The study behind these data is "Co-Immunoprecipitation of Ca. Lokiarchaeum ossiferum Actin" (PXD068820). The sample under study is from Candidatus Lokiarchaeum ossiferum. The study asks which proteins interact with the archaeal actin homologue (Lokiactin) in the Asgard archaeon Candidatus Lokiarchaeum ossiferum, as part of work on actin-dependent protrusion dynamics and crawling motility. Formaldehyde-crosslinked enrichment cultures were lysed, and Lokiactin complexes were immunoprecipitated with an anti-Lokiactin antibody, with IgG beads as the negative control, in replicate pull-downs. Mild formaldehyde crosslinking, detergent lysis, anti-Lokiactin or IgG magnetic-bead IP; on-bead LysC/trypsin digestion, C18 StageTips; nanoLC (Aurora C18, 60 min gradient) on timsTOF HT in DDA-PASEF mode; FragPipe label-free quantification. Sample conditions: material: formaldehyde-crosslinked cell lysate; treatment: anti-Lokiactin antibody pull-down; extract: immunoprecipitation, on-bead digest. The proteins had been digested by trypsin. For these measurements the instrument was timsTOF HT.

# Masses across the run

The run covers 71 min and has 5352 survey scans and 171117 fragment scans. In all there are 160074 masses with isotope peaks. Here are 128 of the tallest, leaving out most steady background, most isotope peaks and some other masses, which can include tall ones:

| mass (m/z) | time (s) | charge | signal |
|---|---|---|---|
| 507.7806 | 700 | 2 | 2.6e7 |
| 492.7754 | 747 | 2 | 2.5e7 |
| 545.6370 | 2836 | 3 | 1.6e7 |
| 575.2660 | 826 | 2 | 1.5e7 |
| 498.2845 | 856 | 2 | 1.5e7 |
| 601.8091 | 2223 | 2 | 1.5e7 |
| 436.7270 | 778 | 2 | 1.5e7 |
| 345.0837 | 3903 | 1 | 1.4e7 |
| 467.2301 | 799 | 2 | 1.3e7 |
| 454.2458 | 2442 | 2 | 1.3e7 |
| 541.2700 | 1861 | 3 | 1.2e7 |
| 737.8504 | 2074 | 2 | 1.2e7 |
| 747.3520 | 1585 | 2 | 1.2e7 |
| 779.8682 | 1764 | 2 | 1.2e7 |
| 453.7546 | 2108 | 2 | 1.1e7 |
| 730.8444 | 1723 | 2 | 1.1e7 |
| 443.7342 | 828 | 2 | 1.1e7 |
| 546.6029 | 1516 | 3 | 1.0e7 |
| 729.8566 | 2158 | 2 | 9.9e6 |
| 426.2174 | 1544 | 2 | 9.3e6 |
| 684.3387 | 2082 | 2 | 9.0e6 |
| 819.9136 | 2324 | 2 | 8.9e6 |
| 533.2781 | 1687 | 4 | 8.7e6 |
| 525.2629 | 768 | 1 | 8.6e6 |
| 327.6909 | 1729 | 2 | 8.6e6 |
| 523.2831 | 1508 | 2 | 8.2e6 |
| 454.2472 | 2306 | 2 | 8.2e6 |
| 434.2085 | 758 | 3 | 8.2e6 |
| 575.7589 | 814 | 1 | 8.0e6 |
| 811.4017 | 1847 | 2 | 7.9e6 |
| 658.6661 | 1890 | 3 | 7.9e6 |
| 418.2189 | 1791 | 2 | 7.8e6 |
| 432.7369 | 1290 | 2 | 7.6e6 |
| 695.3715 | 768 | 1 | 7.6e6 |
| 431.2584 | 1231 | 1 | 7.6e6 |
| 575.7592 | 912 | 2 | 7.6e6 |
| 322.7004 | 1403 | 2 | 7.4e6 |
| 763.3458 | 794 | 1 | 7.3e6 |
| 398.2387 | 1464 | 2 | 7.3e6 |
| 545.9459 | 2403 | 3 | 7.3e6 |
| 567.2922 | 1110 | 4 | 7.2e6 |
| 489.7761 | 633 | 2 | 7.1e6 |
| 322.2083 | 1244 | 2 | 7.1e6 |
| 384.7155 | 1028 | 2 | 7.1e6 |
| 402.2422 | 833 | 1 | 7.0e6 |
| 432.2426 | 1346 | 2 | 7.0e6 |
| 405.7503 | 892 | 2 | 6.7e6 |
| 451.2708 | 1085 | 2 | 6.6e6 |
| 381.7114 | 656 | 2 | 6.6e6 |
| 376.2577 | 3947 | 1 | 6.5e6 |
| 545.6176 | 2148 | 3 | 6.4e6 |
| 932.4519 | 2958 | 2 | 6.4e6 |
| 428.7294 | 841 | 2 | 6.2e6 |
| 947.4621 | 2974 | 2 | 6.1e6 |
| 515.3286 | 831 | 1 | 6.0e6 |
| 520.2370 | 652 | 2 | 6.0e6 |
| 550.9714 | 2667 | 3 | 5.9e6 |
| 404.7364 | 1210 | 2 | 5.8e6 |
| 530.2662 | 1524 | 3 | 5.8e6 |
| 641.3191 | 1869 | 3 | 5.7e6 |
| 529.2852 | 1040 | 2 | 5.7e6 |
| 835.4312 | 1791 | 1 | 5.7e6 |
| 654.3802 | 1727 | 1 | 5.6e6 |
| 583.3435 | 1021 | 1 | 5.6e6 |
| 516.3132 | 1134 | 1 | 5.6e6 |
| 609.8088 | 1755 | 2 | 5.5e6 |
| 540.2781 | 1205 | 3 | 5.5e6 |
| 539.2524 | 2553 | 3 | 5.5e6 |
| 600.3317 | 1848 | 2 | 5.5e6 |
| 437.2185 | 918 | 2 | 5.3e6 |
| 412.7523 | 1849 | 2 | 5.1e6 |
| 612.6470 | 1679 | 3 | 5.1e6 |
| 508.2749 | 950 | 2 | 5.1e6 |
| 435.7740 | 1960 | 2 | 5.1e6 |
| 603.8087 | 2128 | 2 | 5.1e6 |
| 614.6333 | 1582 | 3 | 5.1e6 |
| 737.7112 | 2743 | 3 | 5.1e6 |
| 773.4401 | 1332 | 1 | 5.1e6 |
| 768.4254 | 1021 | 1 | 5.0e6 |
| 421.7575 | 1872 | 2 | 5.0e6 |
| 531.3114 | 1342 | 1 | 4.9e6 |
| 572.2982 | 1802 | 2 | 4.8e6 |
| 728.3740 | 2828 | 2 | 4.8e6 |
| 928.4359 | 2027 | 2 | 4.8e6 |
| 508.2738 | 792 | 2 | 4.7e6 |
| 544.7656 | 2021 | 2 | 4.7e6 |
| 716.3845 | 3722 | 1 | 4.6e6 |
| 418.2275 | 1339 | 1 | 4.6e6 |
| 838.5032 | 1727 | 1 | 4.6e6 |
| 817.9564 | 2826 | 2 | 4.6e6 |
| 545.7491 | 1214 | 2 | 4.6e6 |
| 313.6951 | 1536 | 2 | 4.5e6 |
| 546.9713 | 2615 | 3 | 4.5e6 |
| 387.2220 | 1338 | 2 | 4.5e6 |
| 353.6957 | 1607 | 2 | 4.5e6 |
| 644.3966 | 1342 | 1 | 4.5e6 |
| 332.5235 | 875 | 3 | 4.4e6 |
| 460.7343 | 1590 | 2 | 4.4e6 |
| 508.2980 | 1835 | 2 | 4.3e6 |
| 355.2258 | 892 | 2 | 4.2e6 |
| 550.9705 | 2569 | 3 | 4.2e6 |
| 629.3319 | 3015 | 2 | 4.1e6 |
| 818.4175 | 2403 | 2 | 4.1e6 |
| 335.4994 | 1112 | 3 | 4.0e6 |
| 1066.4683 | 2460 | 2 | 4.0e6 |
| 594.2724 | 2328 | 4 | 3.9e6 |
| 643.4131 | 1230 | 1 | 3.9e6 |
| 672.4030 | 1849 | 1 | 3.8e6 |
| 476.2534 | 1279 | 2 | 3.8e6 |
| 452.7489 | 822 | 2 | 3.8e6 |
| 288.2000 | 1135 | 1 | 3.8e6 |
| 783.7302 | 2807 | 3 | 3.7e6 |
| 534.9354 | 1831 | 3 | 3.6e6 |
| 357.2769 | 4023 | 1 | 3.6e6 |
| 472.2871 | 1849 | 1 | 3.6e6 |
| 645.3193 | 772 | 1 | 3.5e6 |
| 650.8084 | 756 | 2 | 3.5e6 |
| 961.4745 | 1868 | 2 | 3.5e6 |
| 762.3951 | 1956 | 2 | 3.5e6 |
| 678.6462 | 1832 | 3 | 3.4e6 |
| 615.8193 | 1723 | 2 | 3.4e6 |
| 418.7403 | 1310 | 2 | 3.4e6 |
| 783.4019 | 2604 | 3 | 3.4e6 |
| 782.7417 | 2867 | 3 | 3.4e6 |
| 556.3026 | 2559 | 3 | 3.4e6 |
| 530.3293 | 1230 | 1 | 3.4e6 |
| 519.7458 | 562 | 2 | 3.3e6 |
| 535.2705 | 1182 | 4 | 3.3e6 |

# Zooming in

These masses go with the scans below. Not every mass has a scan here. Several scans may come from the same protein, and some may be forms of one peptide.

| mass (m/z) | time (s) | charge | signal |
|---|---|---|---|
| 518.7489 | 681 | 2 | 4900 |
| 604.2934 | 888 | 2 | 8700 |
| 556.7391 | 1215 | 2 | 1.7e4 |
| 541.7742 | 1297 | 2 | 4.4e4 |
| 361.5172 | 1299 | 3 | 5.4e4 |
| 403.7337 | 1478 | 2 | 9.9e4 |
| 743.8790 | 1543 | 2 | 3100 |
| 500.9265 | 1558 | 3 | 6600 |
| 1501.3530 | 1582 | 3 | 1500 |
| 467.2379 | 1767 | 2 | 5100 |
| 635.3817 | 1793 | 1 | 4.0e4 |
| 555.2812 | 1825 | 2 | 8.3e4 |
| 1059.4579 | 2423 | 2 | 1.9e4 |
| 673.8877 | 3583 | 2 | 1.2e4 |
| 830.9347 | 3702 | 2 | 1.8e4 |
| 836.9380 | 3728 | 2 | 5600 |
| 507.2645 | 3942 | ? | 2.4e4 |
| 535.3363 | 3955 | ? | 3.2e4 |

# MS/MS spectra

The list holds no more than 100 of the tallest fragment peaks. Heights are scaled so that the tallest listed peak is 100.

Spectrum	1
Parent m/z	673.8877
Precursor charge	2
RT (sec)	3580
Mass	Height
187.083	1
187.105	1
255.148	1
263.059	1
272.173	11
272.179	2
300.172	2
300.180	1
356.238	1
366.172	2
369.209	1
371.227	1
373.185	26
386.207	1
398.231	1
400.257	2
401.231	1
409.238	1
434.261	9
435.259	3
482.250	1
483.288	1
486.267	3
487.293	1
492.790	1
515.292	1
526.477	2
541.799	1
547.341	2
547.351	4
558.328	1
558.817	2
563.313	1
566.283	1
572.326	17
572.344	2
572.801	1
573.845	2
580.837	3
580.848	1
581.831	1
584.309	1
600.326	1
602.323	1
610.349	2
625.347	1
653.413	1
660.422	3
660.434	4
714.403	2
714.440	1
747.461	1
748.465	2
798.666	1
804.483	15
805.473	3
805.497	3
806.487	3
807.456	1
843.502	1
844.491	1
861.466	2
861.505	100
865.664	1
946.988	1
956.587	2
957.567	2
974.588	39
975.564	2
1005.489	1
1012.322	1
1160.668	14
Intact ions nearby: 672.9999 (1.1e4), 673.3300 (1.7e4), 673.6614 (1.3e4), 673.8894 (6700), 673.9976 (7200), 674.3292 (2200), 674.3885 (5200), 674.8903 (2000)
Matched peaks:
| m/z | ion |
|---|---|
| 434.261 | y4 |
| 547.341 | y5 |
| 660.434 | y6 |
| 747.461 | y7 |
| 804.483 | y8 |
| 861.505 | y9 |
| 974.588 | y10 |
| 1160.668 | y11 |
| 580.837 | y11^2 |
| 187.105 | b2 |
| 373.185 | b3 |
| 486.267 | b4 |
| 956.587 | y10-H2O |
| 957.567 | y10-NH3 |
| 572.326 | y11-NH3^2 |
| 300.172 | int(WI) |
| 371.227 | int(GSIL) |
Best candidate: SVWIGGSILSSLK
Reliability: 0.99
Source protein: Actin, cytoplasmic 2 (NEF87_003313, A0ABY6HUK8)

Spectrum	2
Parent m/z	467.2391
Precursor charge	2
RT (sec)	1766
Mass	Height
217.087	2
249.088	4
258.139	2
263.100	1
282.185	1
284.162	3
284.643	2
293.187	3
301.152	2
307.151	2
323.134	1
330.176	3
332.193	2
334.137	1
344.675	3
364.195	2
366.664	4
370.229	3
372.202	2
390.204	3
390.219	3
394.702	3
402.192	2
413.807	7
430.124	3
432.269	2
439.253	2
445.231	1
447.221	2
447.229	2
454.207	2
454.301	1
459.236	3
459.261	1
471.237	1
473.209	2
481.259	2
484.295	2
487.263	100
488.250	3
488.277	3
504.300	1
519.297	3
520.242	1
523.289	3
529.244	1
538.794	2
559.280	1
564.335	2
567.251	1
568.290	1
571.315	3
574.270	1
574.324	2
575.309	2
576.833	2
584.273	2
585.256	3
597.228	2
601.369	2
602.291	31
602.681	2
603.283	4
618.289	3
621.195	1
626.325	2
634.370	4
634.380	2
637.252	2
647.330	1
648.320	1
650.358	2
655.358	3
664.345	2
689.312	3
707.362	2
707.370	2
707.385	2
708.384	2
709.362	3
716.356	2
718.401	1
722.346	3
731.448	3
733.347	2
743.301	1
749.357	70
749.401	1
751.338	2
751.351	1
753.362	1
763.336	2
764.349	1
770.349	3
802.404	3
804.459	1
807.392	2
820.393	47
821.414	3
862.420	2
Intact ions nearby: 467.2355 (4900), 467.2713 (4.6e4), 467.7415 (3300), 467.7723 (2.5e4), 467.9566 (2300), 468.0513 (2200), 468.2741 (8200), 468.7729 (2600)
Matched peaks:
| m/z | ion |
|---|---|
| 390.204 | y3 |
| 487.263 | y4 |
| 602.291 | y5 |
| 749.357 | y6 |
| 820.393 | y7 |
| 332.193 | b3 |
| 447.221 | b4 |
| 372.202 | y3-H2O |
| 584.273 | y5-H2O |
| 585.256 | y5-NH3 |
| 366.664 | y6-NH3^2 |
| 402.192 | y7-NH3^2 |
| 263.100 | int(FD) |
| 334.137 | int(AFD) |
Best candidate: IAFDPSQR
Reliability: 0.98
Source protein: Tetratricopeptide repeat protein (NEF87_003838, A0ABY6HW32)

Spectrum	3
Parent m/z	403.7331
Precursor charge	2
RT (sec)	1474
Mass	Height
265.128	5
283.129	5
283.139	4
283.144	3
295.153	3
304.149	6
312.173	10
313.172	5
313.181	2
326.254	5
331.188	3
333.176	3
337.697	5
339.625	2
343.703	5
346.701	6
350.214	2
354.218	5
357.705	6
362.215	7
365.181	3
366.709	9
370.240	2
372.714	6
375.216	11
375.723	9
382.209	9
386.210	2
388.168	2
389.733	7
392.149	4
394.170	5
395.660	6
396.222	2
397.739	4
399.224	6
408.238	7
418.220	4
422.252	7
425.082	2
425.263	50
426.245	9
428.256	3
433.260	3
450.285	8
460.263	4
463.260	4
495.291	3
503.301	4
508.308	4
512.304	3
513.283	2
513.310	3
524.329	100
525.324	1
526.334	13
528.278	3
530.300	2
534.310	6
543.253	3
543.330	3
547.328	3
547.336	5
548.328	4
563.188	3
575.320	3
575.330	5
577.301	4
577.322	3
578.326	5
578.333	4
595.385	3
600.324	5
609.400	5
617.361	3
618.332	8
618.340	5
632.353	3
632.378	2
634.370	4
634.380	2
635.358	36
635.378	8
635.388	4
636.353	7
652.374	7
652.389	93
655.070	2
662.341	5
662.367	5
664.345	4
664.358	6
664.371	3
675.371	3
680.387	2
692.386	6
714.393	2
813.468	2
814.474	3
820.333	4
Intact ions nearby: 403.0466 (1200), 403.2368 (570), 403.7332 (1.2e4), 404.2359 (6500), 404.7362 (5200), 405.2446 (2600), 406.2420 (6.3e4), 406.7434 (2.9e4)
Matched peaks:
| m/z | ion |
|---|---|
| 312.173 | y2 |
| 425.263 | y3 |
| 524.329 | y4 |
| 652.389 | y5 |
| 283.139 | b3 |
| 382.209 | b4 |
| 495.291 | b5 |
| 632.353 | b6 |
| 295.153 | y2-NH3 |
| 408.238 | y3-NH3 |
| 635.358 | y5-NH3 |
| 366.709 | y6-NH3^2 |
| 265.128 | b3-H2O |
| 365.181 | b4-NH3 |
| 575.330 | int(PQVIH) |
Best candidate: GPQVIHR
Reliability: 0.95
Source protein: Actin, cytoplasmic 2 (NEF87_003313, A0ABY6HUK8)

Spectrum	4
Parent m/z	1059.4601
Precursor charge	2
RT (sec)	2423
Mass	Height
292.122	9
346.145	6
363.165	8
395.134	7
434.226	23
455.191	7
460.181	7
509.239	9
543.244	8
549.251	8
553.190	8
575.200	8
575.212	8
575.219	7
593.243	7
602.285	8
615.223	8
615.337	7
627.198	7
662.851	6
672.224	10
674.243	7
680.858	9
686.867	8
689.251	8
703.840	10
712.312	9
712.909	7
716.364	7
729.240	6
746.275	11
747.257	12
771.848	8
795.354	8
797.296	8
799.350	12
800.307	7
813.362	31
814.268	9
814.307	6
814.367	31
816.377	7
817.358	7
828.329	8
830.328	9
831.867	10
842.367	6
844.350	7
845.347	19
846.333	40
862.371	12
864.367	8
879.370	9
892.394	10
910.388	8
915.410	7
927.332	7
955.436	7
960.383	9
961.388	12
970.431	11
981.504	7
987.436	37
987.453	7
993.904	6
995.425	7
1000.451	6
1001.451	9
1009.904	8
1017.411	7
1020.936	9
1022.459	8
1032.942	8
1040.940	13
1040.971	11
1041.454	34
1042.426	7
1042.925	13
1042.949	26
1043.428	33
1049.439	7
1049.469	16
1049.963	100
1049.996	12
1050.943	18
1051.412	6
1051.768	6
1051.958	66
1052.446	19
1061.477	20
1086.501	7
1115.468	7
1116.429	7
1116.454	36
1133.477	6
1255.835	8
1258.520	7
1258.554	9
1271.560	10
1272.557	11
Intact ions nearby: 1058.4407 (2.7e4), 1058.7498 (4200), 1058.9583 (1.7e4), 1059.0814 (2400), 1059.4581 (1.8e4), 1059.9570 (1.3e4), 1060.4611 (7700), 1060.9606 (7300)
Matched peaks:
| m/z | ion |
|---|---|
| 434.226 | y4 |
| 549.251 | y5 |
| 712.312 | y6 |
| 799.350 | y7 |
| 995.425 | y18^2 |
| 363.165 | b3 |
| 862.371 | b8 |
| 1133.477 | b11 |
| 346.145 | b3-NH3 |
| 460.181 | b4-NH3 |
| 575.212 | b5-NH3 |
| 689.251 | b6-NH3 |
| 746.275 | b7-NH3 |
| 844.350 | b8-H2O |
| 845.347 | b8-NH3 |
| 960.383 | b9-NH3 |
| 1115.468 | b11-H2O |
| 1116.454 | b11-NH3 |
| 1050.943 | precursor-NH3^2 |
Best candidate: QYANDNGVDGVWSYDDATK
Reliability: 0.40
Could also be: none of these - 0.60

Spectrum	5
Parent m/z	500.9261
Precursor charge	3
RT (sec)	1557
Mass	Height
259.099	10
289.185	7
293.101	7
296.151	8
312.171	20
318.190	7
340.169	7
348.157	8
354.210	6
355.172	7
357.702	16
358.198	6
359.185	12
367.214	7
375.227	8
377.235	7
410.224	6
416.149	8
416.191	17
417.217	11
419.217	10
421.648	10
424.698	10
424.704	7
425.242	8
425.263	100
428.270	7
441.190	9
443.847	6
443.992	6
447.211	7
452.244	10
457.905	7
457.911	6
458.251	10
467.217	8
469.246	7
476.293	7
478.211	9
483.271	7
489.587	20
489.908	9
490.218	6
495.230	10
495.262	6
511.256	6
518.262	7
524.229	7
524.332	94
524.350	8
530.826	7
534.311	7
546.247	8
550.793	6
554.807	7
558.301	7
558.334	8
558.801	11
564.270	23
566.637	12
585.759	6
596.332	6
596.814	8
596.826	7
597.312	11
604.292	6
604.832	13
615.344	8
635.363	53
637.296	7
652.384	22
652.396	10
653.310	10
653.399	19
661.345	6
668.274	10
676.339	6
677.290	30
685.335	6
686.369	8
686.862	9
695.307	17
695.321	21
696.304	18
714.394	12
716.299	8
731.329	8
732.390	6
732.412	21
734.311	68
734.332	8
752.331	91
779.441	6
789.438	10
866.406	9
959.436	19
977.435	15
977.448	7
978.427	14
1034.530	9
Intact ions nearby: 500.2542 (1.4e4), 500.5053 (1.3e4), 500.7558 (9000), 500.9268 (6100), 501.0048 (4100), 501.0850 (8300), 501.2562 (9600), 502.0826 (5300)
Against scan 3, the neutral mass is about 694.30 Da heavier. Recurring here: scan 3's y3, y4 and y5. Shifted by that mass: scan 3's b3 to 977.435 (b8 here).
Matched peaks:
| m/z | ion |
|---|---|
| 425.263 | y3 |
| 524.332 | y4 |
| 652.384 | y5 |
| 375.227 | y6^2 |
| 469.246 | y8^2 |
| 604.832 | y10^2 |
| 686.369 | y11^2 |
| 457.911 | y11^3 |
| 564.270 | b4 |
| 695.307 | b5 |
| 348.157 | b5^2 |
| 752.331 | b6 |
| 977.435 | b8 |
| 635.363 | y5-NH3 |
| 318.190 | y5-NH3^2 |
| 732.412 | y6-NH3 |
| 789.438 | y7-NH3 |
| 417.217 | b3-H2O |
| 546.247 | b4-H2O |
| 677.290 | b5-H2O |
| 734.311 | b6-H2O |
| 416.191 | b7-H2O^2 |
| 959.436 | b8-H2O |
Best candidate: EYK[Methyl]EMGPQVIHR
Reliability: 0.70
Could also be: EYKE[Methyl]MGPQVIHR - 0.15
Source protein: Actin, cytoplasmic 2 (NEF87_003313, A0ABY6HUK8)

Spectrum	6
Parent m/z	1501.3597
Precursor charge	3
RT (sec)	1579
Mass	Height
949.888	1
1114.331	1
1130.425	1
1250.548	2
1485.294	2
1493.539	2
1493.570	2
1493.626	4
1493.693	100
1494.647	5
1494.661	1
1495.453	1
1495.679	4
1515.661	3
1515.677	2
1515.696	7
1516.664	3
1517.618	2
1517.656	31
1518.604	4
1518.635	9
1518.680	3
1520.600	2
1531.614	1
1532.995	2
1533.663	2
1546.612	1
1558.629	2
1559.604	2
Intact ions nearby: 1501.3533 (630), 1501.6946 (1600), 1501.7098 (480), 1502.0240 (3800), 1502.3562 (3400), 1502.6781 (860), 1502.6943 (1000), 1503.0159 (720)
Matched peaks: -
Best candidate: unidentified

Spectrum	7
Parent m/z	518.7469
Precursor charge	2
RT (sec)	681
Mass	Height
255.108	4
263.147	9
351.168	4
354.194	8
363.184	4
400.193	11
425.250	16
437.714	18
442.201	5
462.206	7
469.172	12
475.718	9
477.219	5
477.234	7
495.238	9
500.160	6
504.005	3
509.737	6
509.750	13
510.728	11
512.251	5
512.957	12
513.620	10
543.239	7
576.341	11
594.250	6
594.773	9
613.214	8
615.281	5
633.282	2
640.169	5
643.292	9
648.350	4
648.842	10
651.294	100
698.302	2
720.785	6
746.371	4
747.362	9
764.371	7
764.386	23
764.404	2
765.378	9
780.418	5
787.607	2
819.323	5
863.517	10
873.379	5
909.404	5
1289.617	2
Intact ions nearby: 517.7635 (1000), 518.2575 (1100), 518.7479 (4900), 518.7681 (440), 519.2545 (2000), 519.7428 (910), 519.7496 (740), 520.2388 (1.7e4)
Matched peaks:
| m/z | ion |
|---|---|
| 363.184 | y3 |
| 477.234 | y4 |
| 651.294 | y6 |
| 764.371 | y7 |
| 633.282 | y6-H2O |
| 746.371 | y7-H2O |
| 747.362 | y7-NH3 |
| 437.714 | y8-H2O^2 |
| 255.108 | b3-H2O |
| 543.239 | b6-NH3 |
| 509.750 | precursor-H2O^2 |
Best candidate: GSQISSNTDK
Reliability: 0.90
Source protein: Tetratricopeptide repeat protein (NEF87_003838, A0ABY6HW32)

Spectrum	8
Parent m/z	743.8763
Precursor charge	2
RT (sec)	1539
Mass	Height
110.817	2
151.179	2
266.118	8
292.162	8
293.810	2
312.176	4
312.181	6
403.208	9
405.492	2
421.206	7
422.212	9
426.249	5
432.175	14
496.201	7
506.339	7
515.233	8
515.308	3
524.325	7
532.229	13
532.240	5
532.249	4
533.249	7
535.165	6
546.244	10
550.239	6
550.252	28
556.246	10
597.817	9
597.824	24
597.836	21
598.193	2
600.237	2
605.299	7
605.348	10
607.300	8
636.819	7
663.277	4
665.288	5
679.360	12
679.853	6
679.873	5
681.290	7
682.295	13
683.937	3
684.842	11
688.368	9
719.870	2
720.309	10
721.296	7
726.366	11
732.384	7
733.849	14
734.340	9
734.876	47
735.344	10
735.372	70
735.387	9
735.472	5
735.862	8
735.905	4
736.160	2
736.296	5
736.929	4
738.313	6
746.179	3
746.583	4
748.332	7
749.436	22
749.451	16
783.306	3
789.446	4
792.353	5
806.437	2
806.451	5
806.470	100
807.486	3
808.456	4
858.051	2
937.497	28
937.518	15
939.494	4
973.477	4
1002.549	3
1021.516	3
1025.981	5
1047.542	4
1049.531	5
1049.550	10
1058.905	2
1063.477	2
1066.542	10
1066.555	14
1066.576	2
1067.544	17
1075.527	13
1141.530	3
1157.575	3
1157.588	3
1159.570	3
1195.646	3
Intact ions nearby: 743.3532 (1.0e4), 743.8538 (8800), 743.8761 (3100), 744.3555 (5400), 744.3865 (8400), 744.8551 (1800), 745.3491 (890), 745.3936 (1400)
Matched peaks:
| m/z | ion |
|---|---|
| 312.176 | y2 |
| 524.325 | y4 |
| 749.436 | y6 |
| 806.470 | y7 |
| 937.497 | y8 |
| 1066.542 | y9 |
| 597.824 | y10^2 |
| 679.360 | y11^2 |
| 421.206 | b3 |
| 550.252 | b4 |
| 681.290 | b5 |
| 738.313 | b6 |
| 789.446 | y7-NH3 |
| 1049.531 | y9-NH3 |
| 532.240 | b4-H2O |
| 663.277 | b5-H2O |
| 720.309 | b6-H2O |
| 721.296 | b6-NH3 |
| 1157.575 | b10-H2O |
| 734.876 | precursor-H2O^2 |
| 735.372 | precursor-NH3^2 |
| 292.162 | int(YK) |
Best candidate: EYKEMGPQVIHR
Reliability: 0.99
Source protein: Actin, cytoplasmic 2 (NEF87_003313, A0ABY6HUK8)

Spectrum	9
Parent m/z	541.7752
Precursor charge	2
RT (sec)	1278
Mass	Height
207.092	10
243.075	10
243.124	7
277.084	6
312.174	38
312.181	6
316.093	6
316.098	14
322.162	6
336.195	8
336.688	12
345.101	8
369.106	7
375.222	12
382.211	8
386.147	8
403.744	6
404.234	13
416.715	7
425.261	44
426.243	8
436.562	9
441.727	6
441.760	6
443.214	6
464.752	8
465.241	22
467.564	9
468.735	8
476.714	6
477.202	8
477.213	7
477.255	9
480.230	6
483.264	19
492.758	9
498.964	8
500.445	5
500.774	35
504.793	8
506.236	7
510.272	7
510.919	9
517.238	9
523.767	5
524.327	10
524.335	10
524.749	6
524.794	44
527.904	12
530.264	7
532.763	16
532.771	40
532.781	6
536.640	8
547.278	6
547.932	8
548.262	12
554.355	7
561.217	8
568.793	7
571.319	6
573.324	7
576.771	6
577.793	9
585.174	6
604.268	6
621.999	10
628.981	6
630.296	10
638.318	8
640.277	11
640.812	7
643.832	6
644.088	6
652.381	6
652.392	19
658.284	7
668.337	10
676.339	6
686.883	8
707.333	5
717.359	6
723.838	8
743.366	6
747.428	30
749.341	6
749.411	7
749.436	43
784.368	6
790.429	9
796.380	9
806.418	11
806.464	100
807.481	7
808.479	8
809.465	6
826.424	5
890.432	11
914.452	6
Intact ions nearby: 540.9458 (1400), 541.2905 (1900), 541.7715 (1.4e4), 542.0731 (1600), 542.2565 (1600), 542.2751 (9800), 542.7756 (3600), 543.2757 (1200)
Against scan 3, this peptide measures about 276.08 Da heavier. The peaks in common include that scan's y2, y3, y4 and y5. Moved by the same mass: that scan's b4 to 658.284 (b6 here).
Matched peaks:
| m/z | ion |
|---|---|
| 312.181 | y2 |
| 425.261 | y3 |
| 524.327 | y4 |
| 652.392 | y5 |
| 749.436 | y6 |
| 375.222 | y6^2 |
| 806.464 | y7 |
| 477.255 | y8^2 |
| 277.084 | b2 |
| 658.284 | b6 |
| 468.735 | y8-NH3^2 |
| 316.098 | b3-H2O |
| 640.277 | b6-H2O |
| 890.432 | b8-H2O |
| 532.771 | precursor-H2O^2 |
Best candidate: EM[Oxidation]GPQVIHR
Reliability: 0.99
Source protein: Actin, cytoplasmic 2 (NEF87_003313, A0ABY6HUK8)

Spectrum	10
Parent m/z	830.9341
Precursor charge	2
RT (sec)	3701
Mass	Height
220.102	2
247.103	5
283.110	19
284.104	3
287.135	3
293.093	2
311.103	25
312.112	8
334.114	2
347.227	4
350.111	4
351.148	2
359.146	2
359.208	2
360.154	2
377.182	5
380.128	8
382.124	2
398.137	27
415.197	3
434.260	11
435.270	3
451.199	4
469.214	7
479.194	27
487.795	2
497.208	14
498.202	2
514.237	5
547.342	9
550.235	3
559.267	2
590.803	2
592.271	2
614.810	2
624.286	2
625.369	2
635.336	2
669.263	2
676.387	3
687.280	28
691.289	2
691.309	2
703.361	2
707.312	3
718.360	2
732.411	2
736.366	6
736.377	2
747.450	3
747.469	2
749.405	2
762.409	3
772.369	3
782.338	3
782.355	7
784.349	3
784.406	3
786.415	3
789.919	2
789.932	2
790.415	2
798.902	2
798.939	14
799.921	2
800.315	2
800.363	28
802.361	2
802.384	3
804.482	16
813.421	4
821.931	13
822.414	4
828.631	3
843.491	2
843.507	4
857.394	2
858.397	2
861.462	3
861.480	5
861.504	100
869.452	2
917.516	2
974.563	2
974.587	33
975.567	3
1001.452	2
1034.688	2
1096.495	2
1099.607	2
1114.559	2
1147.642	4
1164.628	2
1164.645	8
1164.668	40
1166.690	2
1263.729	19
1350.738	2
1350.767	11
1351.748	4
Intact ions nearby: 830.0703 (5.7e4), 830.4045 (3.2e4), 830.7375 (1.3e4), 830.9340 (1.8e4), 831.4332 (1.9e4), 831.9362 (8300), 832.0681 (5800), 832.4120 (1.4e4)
Against scan 1, this peptide measures about 314.09 Da heavier. Shared peaks include that scan's y4, y5, y7, y8, y9 and y10. Moved by the same mass: scan 1's b3 to 687.280 (b5 here), b4 to 800.363 (b6 here).
Matched peaks:
| m/z | ion |
|---|---|
| 347.227 | y3 |
| 434.260 | y4 |
| 547.342 | y5 |
| 747.469 | y7 |
| 804.482 | y8 |
| 861.504 | y9 |
| 974.587 | y10 |
| 487.795 | y10^2 |
| 1164.668 | y11 |
| 1263.729 | y12 |
| 1350.767 | y13 |
| 311.103 | b2 |
| 398.137 | b3 |
| 497.208 | b4 |
| 687.280 | b5 |
| 800.363 | b6 |
| 857.394 | b7 |
| 1001.452 | b9 |
| 843.491 | y9-H2O |
| 1147.642 | y11-NH3 |
| 293.093 | b2-H2O |
| 380.128 | b3-H2O |
| 479.194 | b4-H2O |
| 669.263 | b5-H2O |
| 736.366 | b6-CH4SO |
| 782.355 | b6-H2O |
| 1096.495 | b10-H2O |
| 283.110 | a2 |
| 469.214 | a4 |
| 772.369 | a6 |
| 798.939 | precursor-CH4SO^2 |
| 821.931 | precursor-H2O^2 |
| 822.414 | precursor-NH3^2 |
| 377.182 | int(SVW[Trp->Kynurenin]) |
Best candidate: M[Oxidation]YSVW[Trp->Kynurenin]IGGSILSSLK
Reliability: 0.90
Source protein: Actin, cytoplasmic 2 (NEF87_003313, A0ABY6HUK8)

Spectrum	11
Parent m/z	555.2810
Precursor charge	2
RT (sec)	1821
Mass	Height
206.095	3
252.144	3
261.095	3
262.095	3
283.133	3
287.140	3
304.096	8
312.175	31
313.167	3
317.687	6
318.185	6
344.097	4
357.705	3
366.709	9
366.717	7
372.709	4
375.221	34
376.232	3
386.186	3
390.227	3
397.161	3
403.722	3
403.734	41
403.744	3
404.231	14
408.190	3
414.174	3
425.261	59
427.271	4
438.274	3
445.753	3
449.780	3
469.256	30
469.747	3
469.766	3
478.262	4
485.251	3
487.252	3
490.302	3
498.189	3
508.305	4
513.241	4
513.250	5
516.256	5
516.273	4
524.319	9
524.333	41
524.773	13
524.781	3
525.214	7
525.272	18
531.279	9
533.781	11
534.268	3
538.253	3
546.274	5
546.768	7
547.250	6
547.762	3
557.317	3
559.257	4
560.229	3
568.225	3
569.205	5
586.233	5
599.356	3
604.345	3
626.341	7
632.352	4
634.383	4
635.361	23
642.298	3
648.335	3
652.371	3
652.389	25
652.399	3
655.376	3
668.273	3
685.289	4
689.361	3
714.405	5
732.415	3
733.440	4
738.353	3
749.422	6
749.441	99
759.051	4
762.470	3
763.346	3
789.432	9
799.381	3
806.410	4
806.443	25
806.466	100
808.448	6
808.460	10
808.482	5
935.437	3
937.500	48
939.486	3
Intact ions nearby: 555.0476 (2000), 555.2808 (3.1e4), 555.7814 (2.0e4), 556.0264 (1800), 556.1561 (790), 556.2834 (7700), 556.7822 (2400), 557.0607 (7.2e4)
Relative to scan 9, this peptide measures about 27.01 Da heavier. Shared peaks include scan 9's y2, y3, y4, y5, y6, y6^2 and y7. Moved by the same mass: that scan's b2 to 304.096, b6 to 685.289.
Matched peaks:
| m/z | ion |
|---|---|
| 312.175 | y2 |
| 425.261 | y3 |
| 524.333 | y4 |
| 652.389 | y5 |
| 749.441 | y6 |
| 375.221 | y6^2 |
| 806.466 | y7 |
| 403.734 | y7^2 |
| 937.500 | y8 |
| 469.256 | y8^2 |
| 304.096 | b2 |
| 586.233 | b5 |
| 685.289 | b6 |
| 935.437 | b8 |
| 635.361 | y5-NH3 |
| 318.185 | y5-NH3^2 |
| 732.415 | y6-NH3 |
| 366.709 | y6-NH3^2 |
| 789.432 | y7-NH3 |
| 568.225 | b5-H2O |
| 569.205 | b5-NH3 |
| 668.273 | b6-NH3 |
| 546.274 | precursor-H2O^2 |
| 546.768 | precursor-NH3^2 |
| 438.274 | int(PQVI) |
Best candidate: [Carbamyl]-EMGPQVIHR
Reliability: 0.90
Source protein: Actin, cytoplasmic 2 (NEF87_003313, A0ABY6HUK8)

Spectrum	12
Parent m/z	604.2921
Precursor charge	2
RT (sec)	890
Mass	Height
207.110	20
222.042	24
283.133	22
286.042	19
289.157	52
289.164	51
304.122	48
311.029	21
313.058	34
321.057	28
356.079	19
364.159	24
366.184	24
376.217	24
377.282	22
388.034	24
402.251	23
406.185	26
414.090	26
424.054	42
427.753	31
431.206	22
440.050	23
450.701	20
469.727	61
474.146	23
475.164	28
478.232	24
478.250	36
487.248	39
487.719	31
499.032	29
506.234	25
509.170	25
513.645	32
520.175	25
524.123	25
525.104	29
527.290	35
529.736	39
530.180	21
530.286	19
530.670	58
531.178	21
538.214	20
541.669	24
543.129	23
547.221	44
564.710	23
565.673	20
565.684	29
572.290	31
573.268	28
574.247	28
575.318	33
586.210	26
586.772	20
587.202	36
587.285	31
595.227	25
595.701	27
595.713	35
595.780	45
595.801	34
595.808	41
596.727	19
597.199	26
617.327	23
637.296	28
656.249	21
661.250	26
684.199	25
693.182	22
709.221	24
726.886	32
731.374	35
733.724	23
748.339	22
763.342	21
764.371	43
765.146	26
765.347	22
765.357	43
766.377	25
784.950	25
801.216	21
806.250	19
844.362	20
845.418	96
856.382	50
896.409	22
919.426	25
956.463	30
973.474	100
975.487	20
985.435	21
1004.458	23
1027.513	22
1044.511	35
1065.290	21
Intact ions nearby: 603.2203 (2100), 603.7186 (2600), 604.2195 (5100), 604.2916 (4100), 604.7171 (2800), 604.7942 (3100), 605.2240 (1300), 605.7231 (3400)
Matched peaks:
| m/z | ion |
|---|---|
| 289.164 | y2 |
| 402.251 | y3 |
| 617.327 | y5 |
| 731.374 | y6 |
| 845.418 | y7 |
| 973.474 | y8 |
| 487.248 | y8^2 |
| 1044.511 | y9 |
| 919.426 | b8 |
| 956.463 | y8-NH3 |
| 478.232 | y8-H2O^2 |
| 661.250 | b6-NH3 |
| 207.110 | a2 |
| 595.780 | precursor-NH3^2 |
Best candidate: YAQNNSQINR
Reliability: 0.99
Source protein: 3-isopropylmalate dehydrogenase (NEF87_003009, A0ABY6HW90)

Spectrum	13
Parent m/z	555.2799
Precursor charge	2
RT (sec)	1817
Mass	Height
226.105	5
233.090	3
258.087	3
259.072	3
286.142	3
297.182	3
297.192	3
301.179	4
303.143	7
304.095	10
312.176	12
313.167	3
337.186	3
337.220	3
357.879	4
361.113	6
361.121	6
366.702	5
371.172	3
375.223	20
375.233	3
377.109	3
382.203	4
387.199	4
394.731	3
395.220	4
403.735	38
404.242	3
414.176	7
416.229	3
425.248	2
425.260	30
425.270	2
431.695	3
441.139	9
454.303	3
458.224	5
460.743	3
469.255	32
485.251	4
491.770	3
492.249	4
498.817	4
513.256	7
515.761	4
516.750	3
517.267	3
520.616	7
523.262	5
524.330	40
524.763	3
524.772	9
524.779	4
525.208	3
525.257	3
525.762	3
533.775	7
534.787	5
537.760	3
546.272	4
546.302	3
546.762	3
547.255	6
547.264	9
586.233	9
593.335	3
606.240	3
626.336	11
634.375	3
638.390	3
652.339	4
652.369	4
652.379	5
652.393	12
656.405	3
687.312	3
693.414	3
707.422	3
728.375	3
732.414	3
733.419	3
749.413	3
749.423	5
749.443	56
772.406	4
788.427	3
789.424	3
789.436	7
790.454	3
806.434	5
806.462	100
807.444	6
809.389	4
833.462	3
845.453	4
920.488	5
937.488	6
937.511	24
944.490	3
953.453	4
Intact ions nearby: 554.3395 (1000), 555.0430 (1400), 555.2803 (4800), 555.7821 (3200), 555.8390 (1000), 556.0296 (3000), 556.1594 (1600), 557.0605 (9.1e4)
The same precursor as scan 11 and at about the same time. Recurring here: scan 11's y4, y5, y6, y6^2, y7, y7^2, y8 and y8^2.
Matched peaks:
| m/z | ion |
|---|---|
| 312.176 | y2 |
| 425.260 | y3 |
| 524.330 | y4 |
| 652.393 | y5 |
| 749.443 | y6 |
| 375.223 | y6^2 |
| 806.462 | y7 |
| 403.735 | y7^2 |
| 937.511 | y8 |
| 469.255 | y8^2 |
| 304.095 | b2 |
| 361.121 | b3 |
| 586.233 | b5 |
| 732.414 | y6-NH3 |
| 789.436 | y7-NH3 |
| 395.220 | y7-NH3^2 |
| 920.488 | y8-NH3 |
| 460.743 | y8-NH3^2 |
| 546.272 | precursor-H2O^2 |
| 546.762 | precursor-NH3^2 |
Best candidate: [Carbamyl]-EMGPQVIHR
Reliability: 0.90
Source protein: Actin, cytoplasmic 2 (NEF87_003313, A0ABY6HUK8)

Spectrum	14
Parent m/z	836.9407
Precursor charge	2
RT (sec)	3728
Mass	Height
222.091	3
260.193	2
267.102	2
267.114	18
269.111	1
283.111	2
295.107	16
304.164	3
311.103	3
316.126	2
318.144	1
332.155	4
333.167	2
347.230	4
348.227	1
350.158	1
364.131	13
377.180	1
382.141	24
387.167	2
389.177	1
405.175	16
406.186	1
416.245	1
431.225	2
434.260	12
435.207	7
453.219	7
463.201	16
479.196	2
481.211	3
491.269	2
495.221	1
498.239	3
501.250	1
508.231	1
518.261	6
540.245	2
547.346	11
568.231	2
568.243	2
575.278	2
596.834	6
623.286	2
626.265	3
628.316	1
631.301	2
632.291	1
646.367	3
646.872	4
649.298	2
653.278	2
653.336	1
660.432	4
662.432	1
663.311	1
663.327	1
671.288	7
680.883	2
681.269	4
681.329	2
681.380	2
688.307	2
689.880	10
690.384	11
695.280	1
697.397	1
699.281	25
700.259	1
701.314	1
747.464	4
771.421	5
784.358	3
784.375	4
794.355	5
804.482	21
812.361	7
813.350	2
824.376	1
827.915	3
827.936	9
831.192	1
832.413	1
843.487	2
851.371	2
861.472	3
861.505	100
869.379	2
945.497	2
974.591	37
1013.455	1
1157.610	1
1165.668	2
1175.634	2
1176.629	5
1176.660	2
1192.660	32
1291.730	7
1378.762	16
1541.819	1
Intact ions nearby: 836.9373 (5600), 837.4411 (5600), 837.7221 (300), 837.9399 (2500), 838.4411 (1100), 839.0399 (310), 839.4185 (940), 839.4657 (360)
Relative to scan 1, the neutral mass is about 326.11 Da heavier. The peaks in common include that scan's y4, y5, y6, y7, y8, y9 and y10. Moved by the same mass: that scan's b3 to 699.281 (b5 here), b4 to 812.361 (b6 here).
Matched peaks:
| m/z | ion |
|---|---|
| 260.193 | y2 |
| 347.230 | y3 |
| 434.260 | y4 |
| 547.346 | y5 |
| 660.432 | y6 |
| 747.464 | y7 |
| 804.482 | y8 |
| 861.505 | y9 |
| 974.591 | y10 |
| 1192.660 | y11 |
| 596.834 | y11^2 |
| 1291.730 | y12 |
| 646.367 | y12^2 |
| 1378.762 | y13 |
| 689.880 | y13^2 |
| 1541.819 | y14 |
| 771.421 | y14^2 |
| 295.107 | b2 |
| 382.141 | b3 |
| 481.211 | b4 |
| 699.281 | b5 |
| 812.361 | b6 |
| 869.379 | b7 |
| 1013.455 | b9 |
| 416.245 | y4-H2O |
| 843.487 | y9-H2O |
| 1175.634 | y11-NH3 |
| 680.883 | y13-H2O^2 |
| 681.380 | y13-NH3^2 |
| 364.131 | b3-H2O |
| 463.201 | b4-H2O |
| 681.269 | b5-H2O |
| 794.355 | b6-H2O |
| 851.371 | b7-H2O |
| 267.114 | a2 |
| 453.219 | a4 |
| 671.288 | a5 |
| 784.375 | a6 |
| 827.936 | precursor-H2O^2 |
| 318.144 | int(VW[Dioxidation]) |
| 387.167 | int(SVW[Dioxidation]-H2O) |
| 405.175 | int(SVW[Dioxidation]) |
| 518.261 | int(SVW[Dioxidation]I) |
| 568.243 | int(YSVW[Dioxidation]) |
| 646.872 | y12^2 isotope |
| 690.384 | y13^2 isotope |
Best candidate: MYSVW[Dioxidation]IGGSILSSLK
Reliability: 0.90
Source protein: Actin, cytoplasmic 2 (NEF87_003313, A0ABY6HUK8)

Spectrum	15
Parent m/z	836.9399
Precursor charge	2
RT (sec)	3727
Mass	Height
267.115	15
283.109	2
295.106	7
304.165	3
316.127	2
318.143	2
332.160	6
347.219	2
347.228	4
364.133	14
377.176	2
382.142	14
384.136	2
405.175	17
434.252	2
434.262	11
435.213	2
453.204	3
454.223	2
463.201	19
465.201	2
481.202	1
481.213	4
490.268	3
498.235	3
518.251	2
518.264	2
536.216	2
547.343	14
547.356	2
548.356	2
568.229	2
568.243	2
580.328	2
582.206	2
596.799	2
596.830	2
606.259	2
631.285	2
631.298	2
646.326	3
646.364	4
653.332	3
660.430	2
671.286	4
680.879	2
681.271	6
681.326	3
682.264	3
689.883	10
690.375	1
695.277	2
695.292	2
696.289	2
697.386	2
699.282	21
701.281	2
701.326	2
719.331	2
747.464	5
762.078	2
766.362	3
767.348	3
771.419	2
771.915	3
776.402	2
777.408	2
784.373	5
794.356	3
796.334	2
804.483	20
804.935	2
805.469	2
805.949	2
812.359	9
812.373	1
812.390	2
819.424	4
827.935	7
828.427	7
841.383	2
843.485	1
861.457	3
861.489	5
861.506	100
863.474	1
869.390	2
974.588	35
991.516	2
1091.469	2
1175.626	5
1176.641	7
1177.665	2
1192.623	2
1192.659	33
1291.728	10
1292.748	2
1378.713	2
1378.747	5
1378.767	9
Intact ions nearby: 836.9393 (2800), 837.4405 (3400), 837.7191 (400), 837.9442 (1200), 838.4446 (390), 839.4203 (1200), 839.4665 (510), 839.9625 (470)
Same precursor as scan 14 and at about the same time. Recurring here: that scan's y10, y11, y11^2, y12, y12^2, y13, y13^2 and y14^2.
Matched peaks:
| m/z | ion |
|---|---|
| 347.228 | y3 |
| 434.262 | y4 |
| 547.343 | y5 |
| 660.430 | y6 |
| 747.464 | y7 |
| 804.483 | y8 |
| 861.506 | y9 |
| 974.588 | y10 |
| 1192.659 | y11 |
| 596.830 | y11^2 |
| 1291.728 | y12 |
| 646.364 | y12^2 |
| 1378.767 | y13 |
| 689.883 | y13^2 |
| 771.419 | y14^2 |
| 295.106 | b2 |
| 382.142 | b3 |
| 481.213 | b4 |
| 699.282 | b5 |
| 812.359 | b6 |
| 869.390 | b7 |
| 843.485 | y9-H2O |
| 1175.626 | y11-NH3 |
| 680.879 | y13-H2O^2 |
| 364.133 | b3-H2O |
| 463.201 | b4-H2O |
| 681.271 | b5-H2O |
| 794.356 | b6-H2O |
| 267.115 | a2 |
| 671.286 | a5 |
| 784.373 | a6 |
| 827.935 | precursor-H2O^2 |
| 828.427 | precursor-NH3^2 |
| 304.165 | int(W[Dioxidation]I-CO) |
| 318.143 | int(VW[Dioxidation]) |
| 332.160 | int(W[Dioxidation]I) |
| 405.175 | int(SVW[Dioxidation]) |
| 518.264 | int(SVW[Dioxidation]I) |
| 568.243 | int(YSVW[Dioxidation]) |
| 771.915 | y14^2 isotope |
Best candidate: MYSVW[Dioxidation]IGGSILSSLK
Reliability: 0.90
Source protein: Actin, cytoplasmic 2 (NEF87_003313, A0ABY6HUK8)

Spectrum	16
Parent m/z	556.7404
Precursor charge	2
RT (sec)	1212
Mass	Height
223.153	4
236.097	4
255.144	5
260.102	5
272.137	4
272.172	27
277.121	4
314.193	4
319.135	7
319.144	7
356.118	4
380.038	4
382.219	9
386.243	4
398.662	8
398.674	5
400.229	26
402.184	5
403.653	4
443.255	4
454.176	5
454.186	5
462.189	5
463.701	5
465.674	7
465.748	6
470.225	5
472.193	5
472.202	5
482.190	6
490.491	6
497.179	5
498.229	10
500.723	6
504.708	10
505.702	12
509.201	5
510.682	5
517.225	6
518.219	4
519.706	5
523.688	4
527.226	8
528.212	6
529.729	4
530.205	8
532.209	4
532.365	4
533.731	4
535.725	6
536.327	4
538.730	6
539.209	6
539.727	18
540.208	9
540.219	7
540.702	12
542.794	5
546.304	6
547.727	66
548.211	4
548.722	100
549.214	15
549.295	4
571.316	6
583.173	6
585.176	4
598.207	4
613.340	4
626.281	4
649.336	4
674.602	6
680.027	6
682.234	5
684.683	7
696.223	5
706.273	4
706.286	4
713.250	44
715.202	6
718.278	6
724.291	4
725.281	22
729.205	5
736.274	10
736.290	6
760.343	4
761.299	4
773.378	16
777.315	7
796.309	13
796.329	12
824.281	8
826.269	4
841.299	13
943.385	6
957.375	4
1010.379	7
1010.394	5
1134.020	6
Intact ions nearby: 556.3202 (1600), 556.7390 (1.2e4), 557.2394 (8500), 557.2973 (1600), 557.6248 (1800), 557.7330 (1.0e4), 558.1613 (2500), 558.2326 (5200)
Matched peaks: -
Best candidate: none found

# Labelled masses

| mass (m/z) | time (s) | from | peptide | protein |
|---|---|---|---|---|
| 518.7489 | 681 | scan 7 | GSQISSNTDK | Tetratricopeptide repeat protein (A0ABY6HW32) |
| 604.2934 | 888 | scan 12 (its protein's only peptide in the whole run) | YAQNNSQINR | 3-isopropylmalate dehydrogenase (A0ABY6HW90) (rests on one peptide) |
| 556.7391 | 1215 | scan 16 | unknown | - |
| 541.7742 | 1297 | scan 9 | EM[Oxidation]GPQVIHR | Actin, cytoplasmic 2 (A0ABY6HUK8) |
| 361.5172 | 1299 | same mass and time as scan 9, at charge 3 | EM[Oxidation]GPQVIHR | Actin, cytoplasmic 2 (A0ABY6HUK8) |
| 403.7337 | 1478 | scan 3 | GPQVIHR | Actin, cytoplasmic 2 (A0ABY6HUK8) |
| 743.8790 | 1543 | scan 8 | EYKEMGPQVIHR | Actin, cytoplasmic 2 (A0ABY6HUK8) |
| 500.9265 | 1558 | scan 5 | EYK[Methyl]EMGPQVIHR (site uncertain) | Actin, cytoplasmic 2 (A0ABY6HUK8) |
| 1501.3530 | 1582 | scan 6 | unknown | - |
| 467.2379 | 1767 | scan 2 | IAFDPSQR | Tetratricopeptide repeat protein (A0ABY6HW32) |
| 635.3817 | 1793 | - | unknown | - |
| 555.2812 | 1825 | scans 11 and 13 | [Carbamyl]-EMGPQVIHR | Actin, cytoplasmic 2 (A0ABY6HUK8) |
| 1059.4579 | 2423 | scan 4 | QYANDNGVDGVWSYDDATK (only a guess) | - |
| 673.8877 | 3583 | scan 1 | SVWIGGSILSSLK | Actin, cytoplasmic 2 (A0ABY6HUK8) |
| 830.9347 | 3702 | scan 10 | M[Oxidation]YSVW[Trp->Kynurenin]IGGSILSSLK | Actin, cytoplasmic 2 (A0ABY6HUK8) |
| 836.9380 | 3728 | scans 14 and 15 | MYSVW[Dioxidation]IGGSILSSLK | Actin, cytoplasmic 2 (A0ABY6HUK8) |
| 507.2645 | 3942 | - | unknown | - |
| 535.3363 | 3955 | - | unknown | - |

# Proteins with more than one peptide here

- Scans 1, 3, 5, 8, 9, 10, 11, 13, 14 and 15: 5 peptides of Actin, cytoplasmic 2 (NEF87_003313, A0ABY6HUK8). These scans cover residues 339-353 and 364-375 of its 377 residues.
- Scans 2 and 7: 2 peptides of Tetratricopeptide repeat protein (NEF87_003838, A0ABY6HW32). These scans cover residues 917-924 and 1065-1074 of its 1244 residues.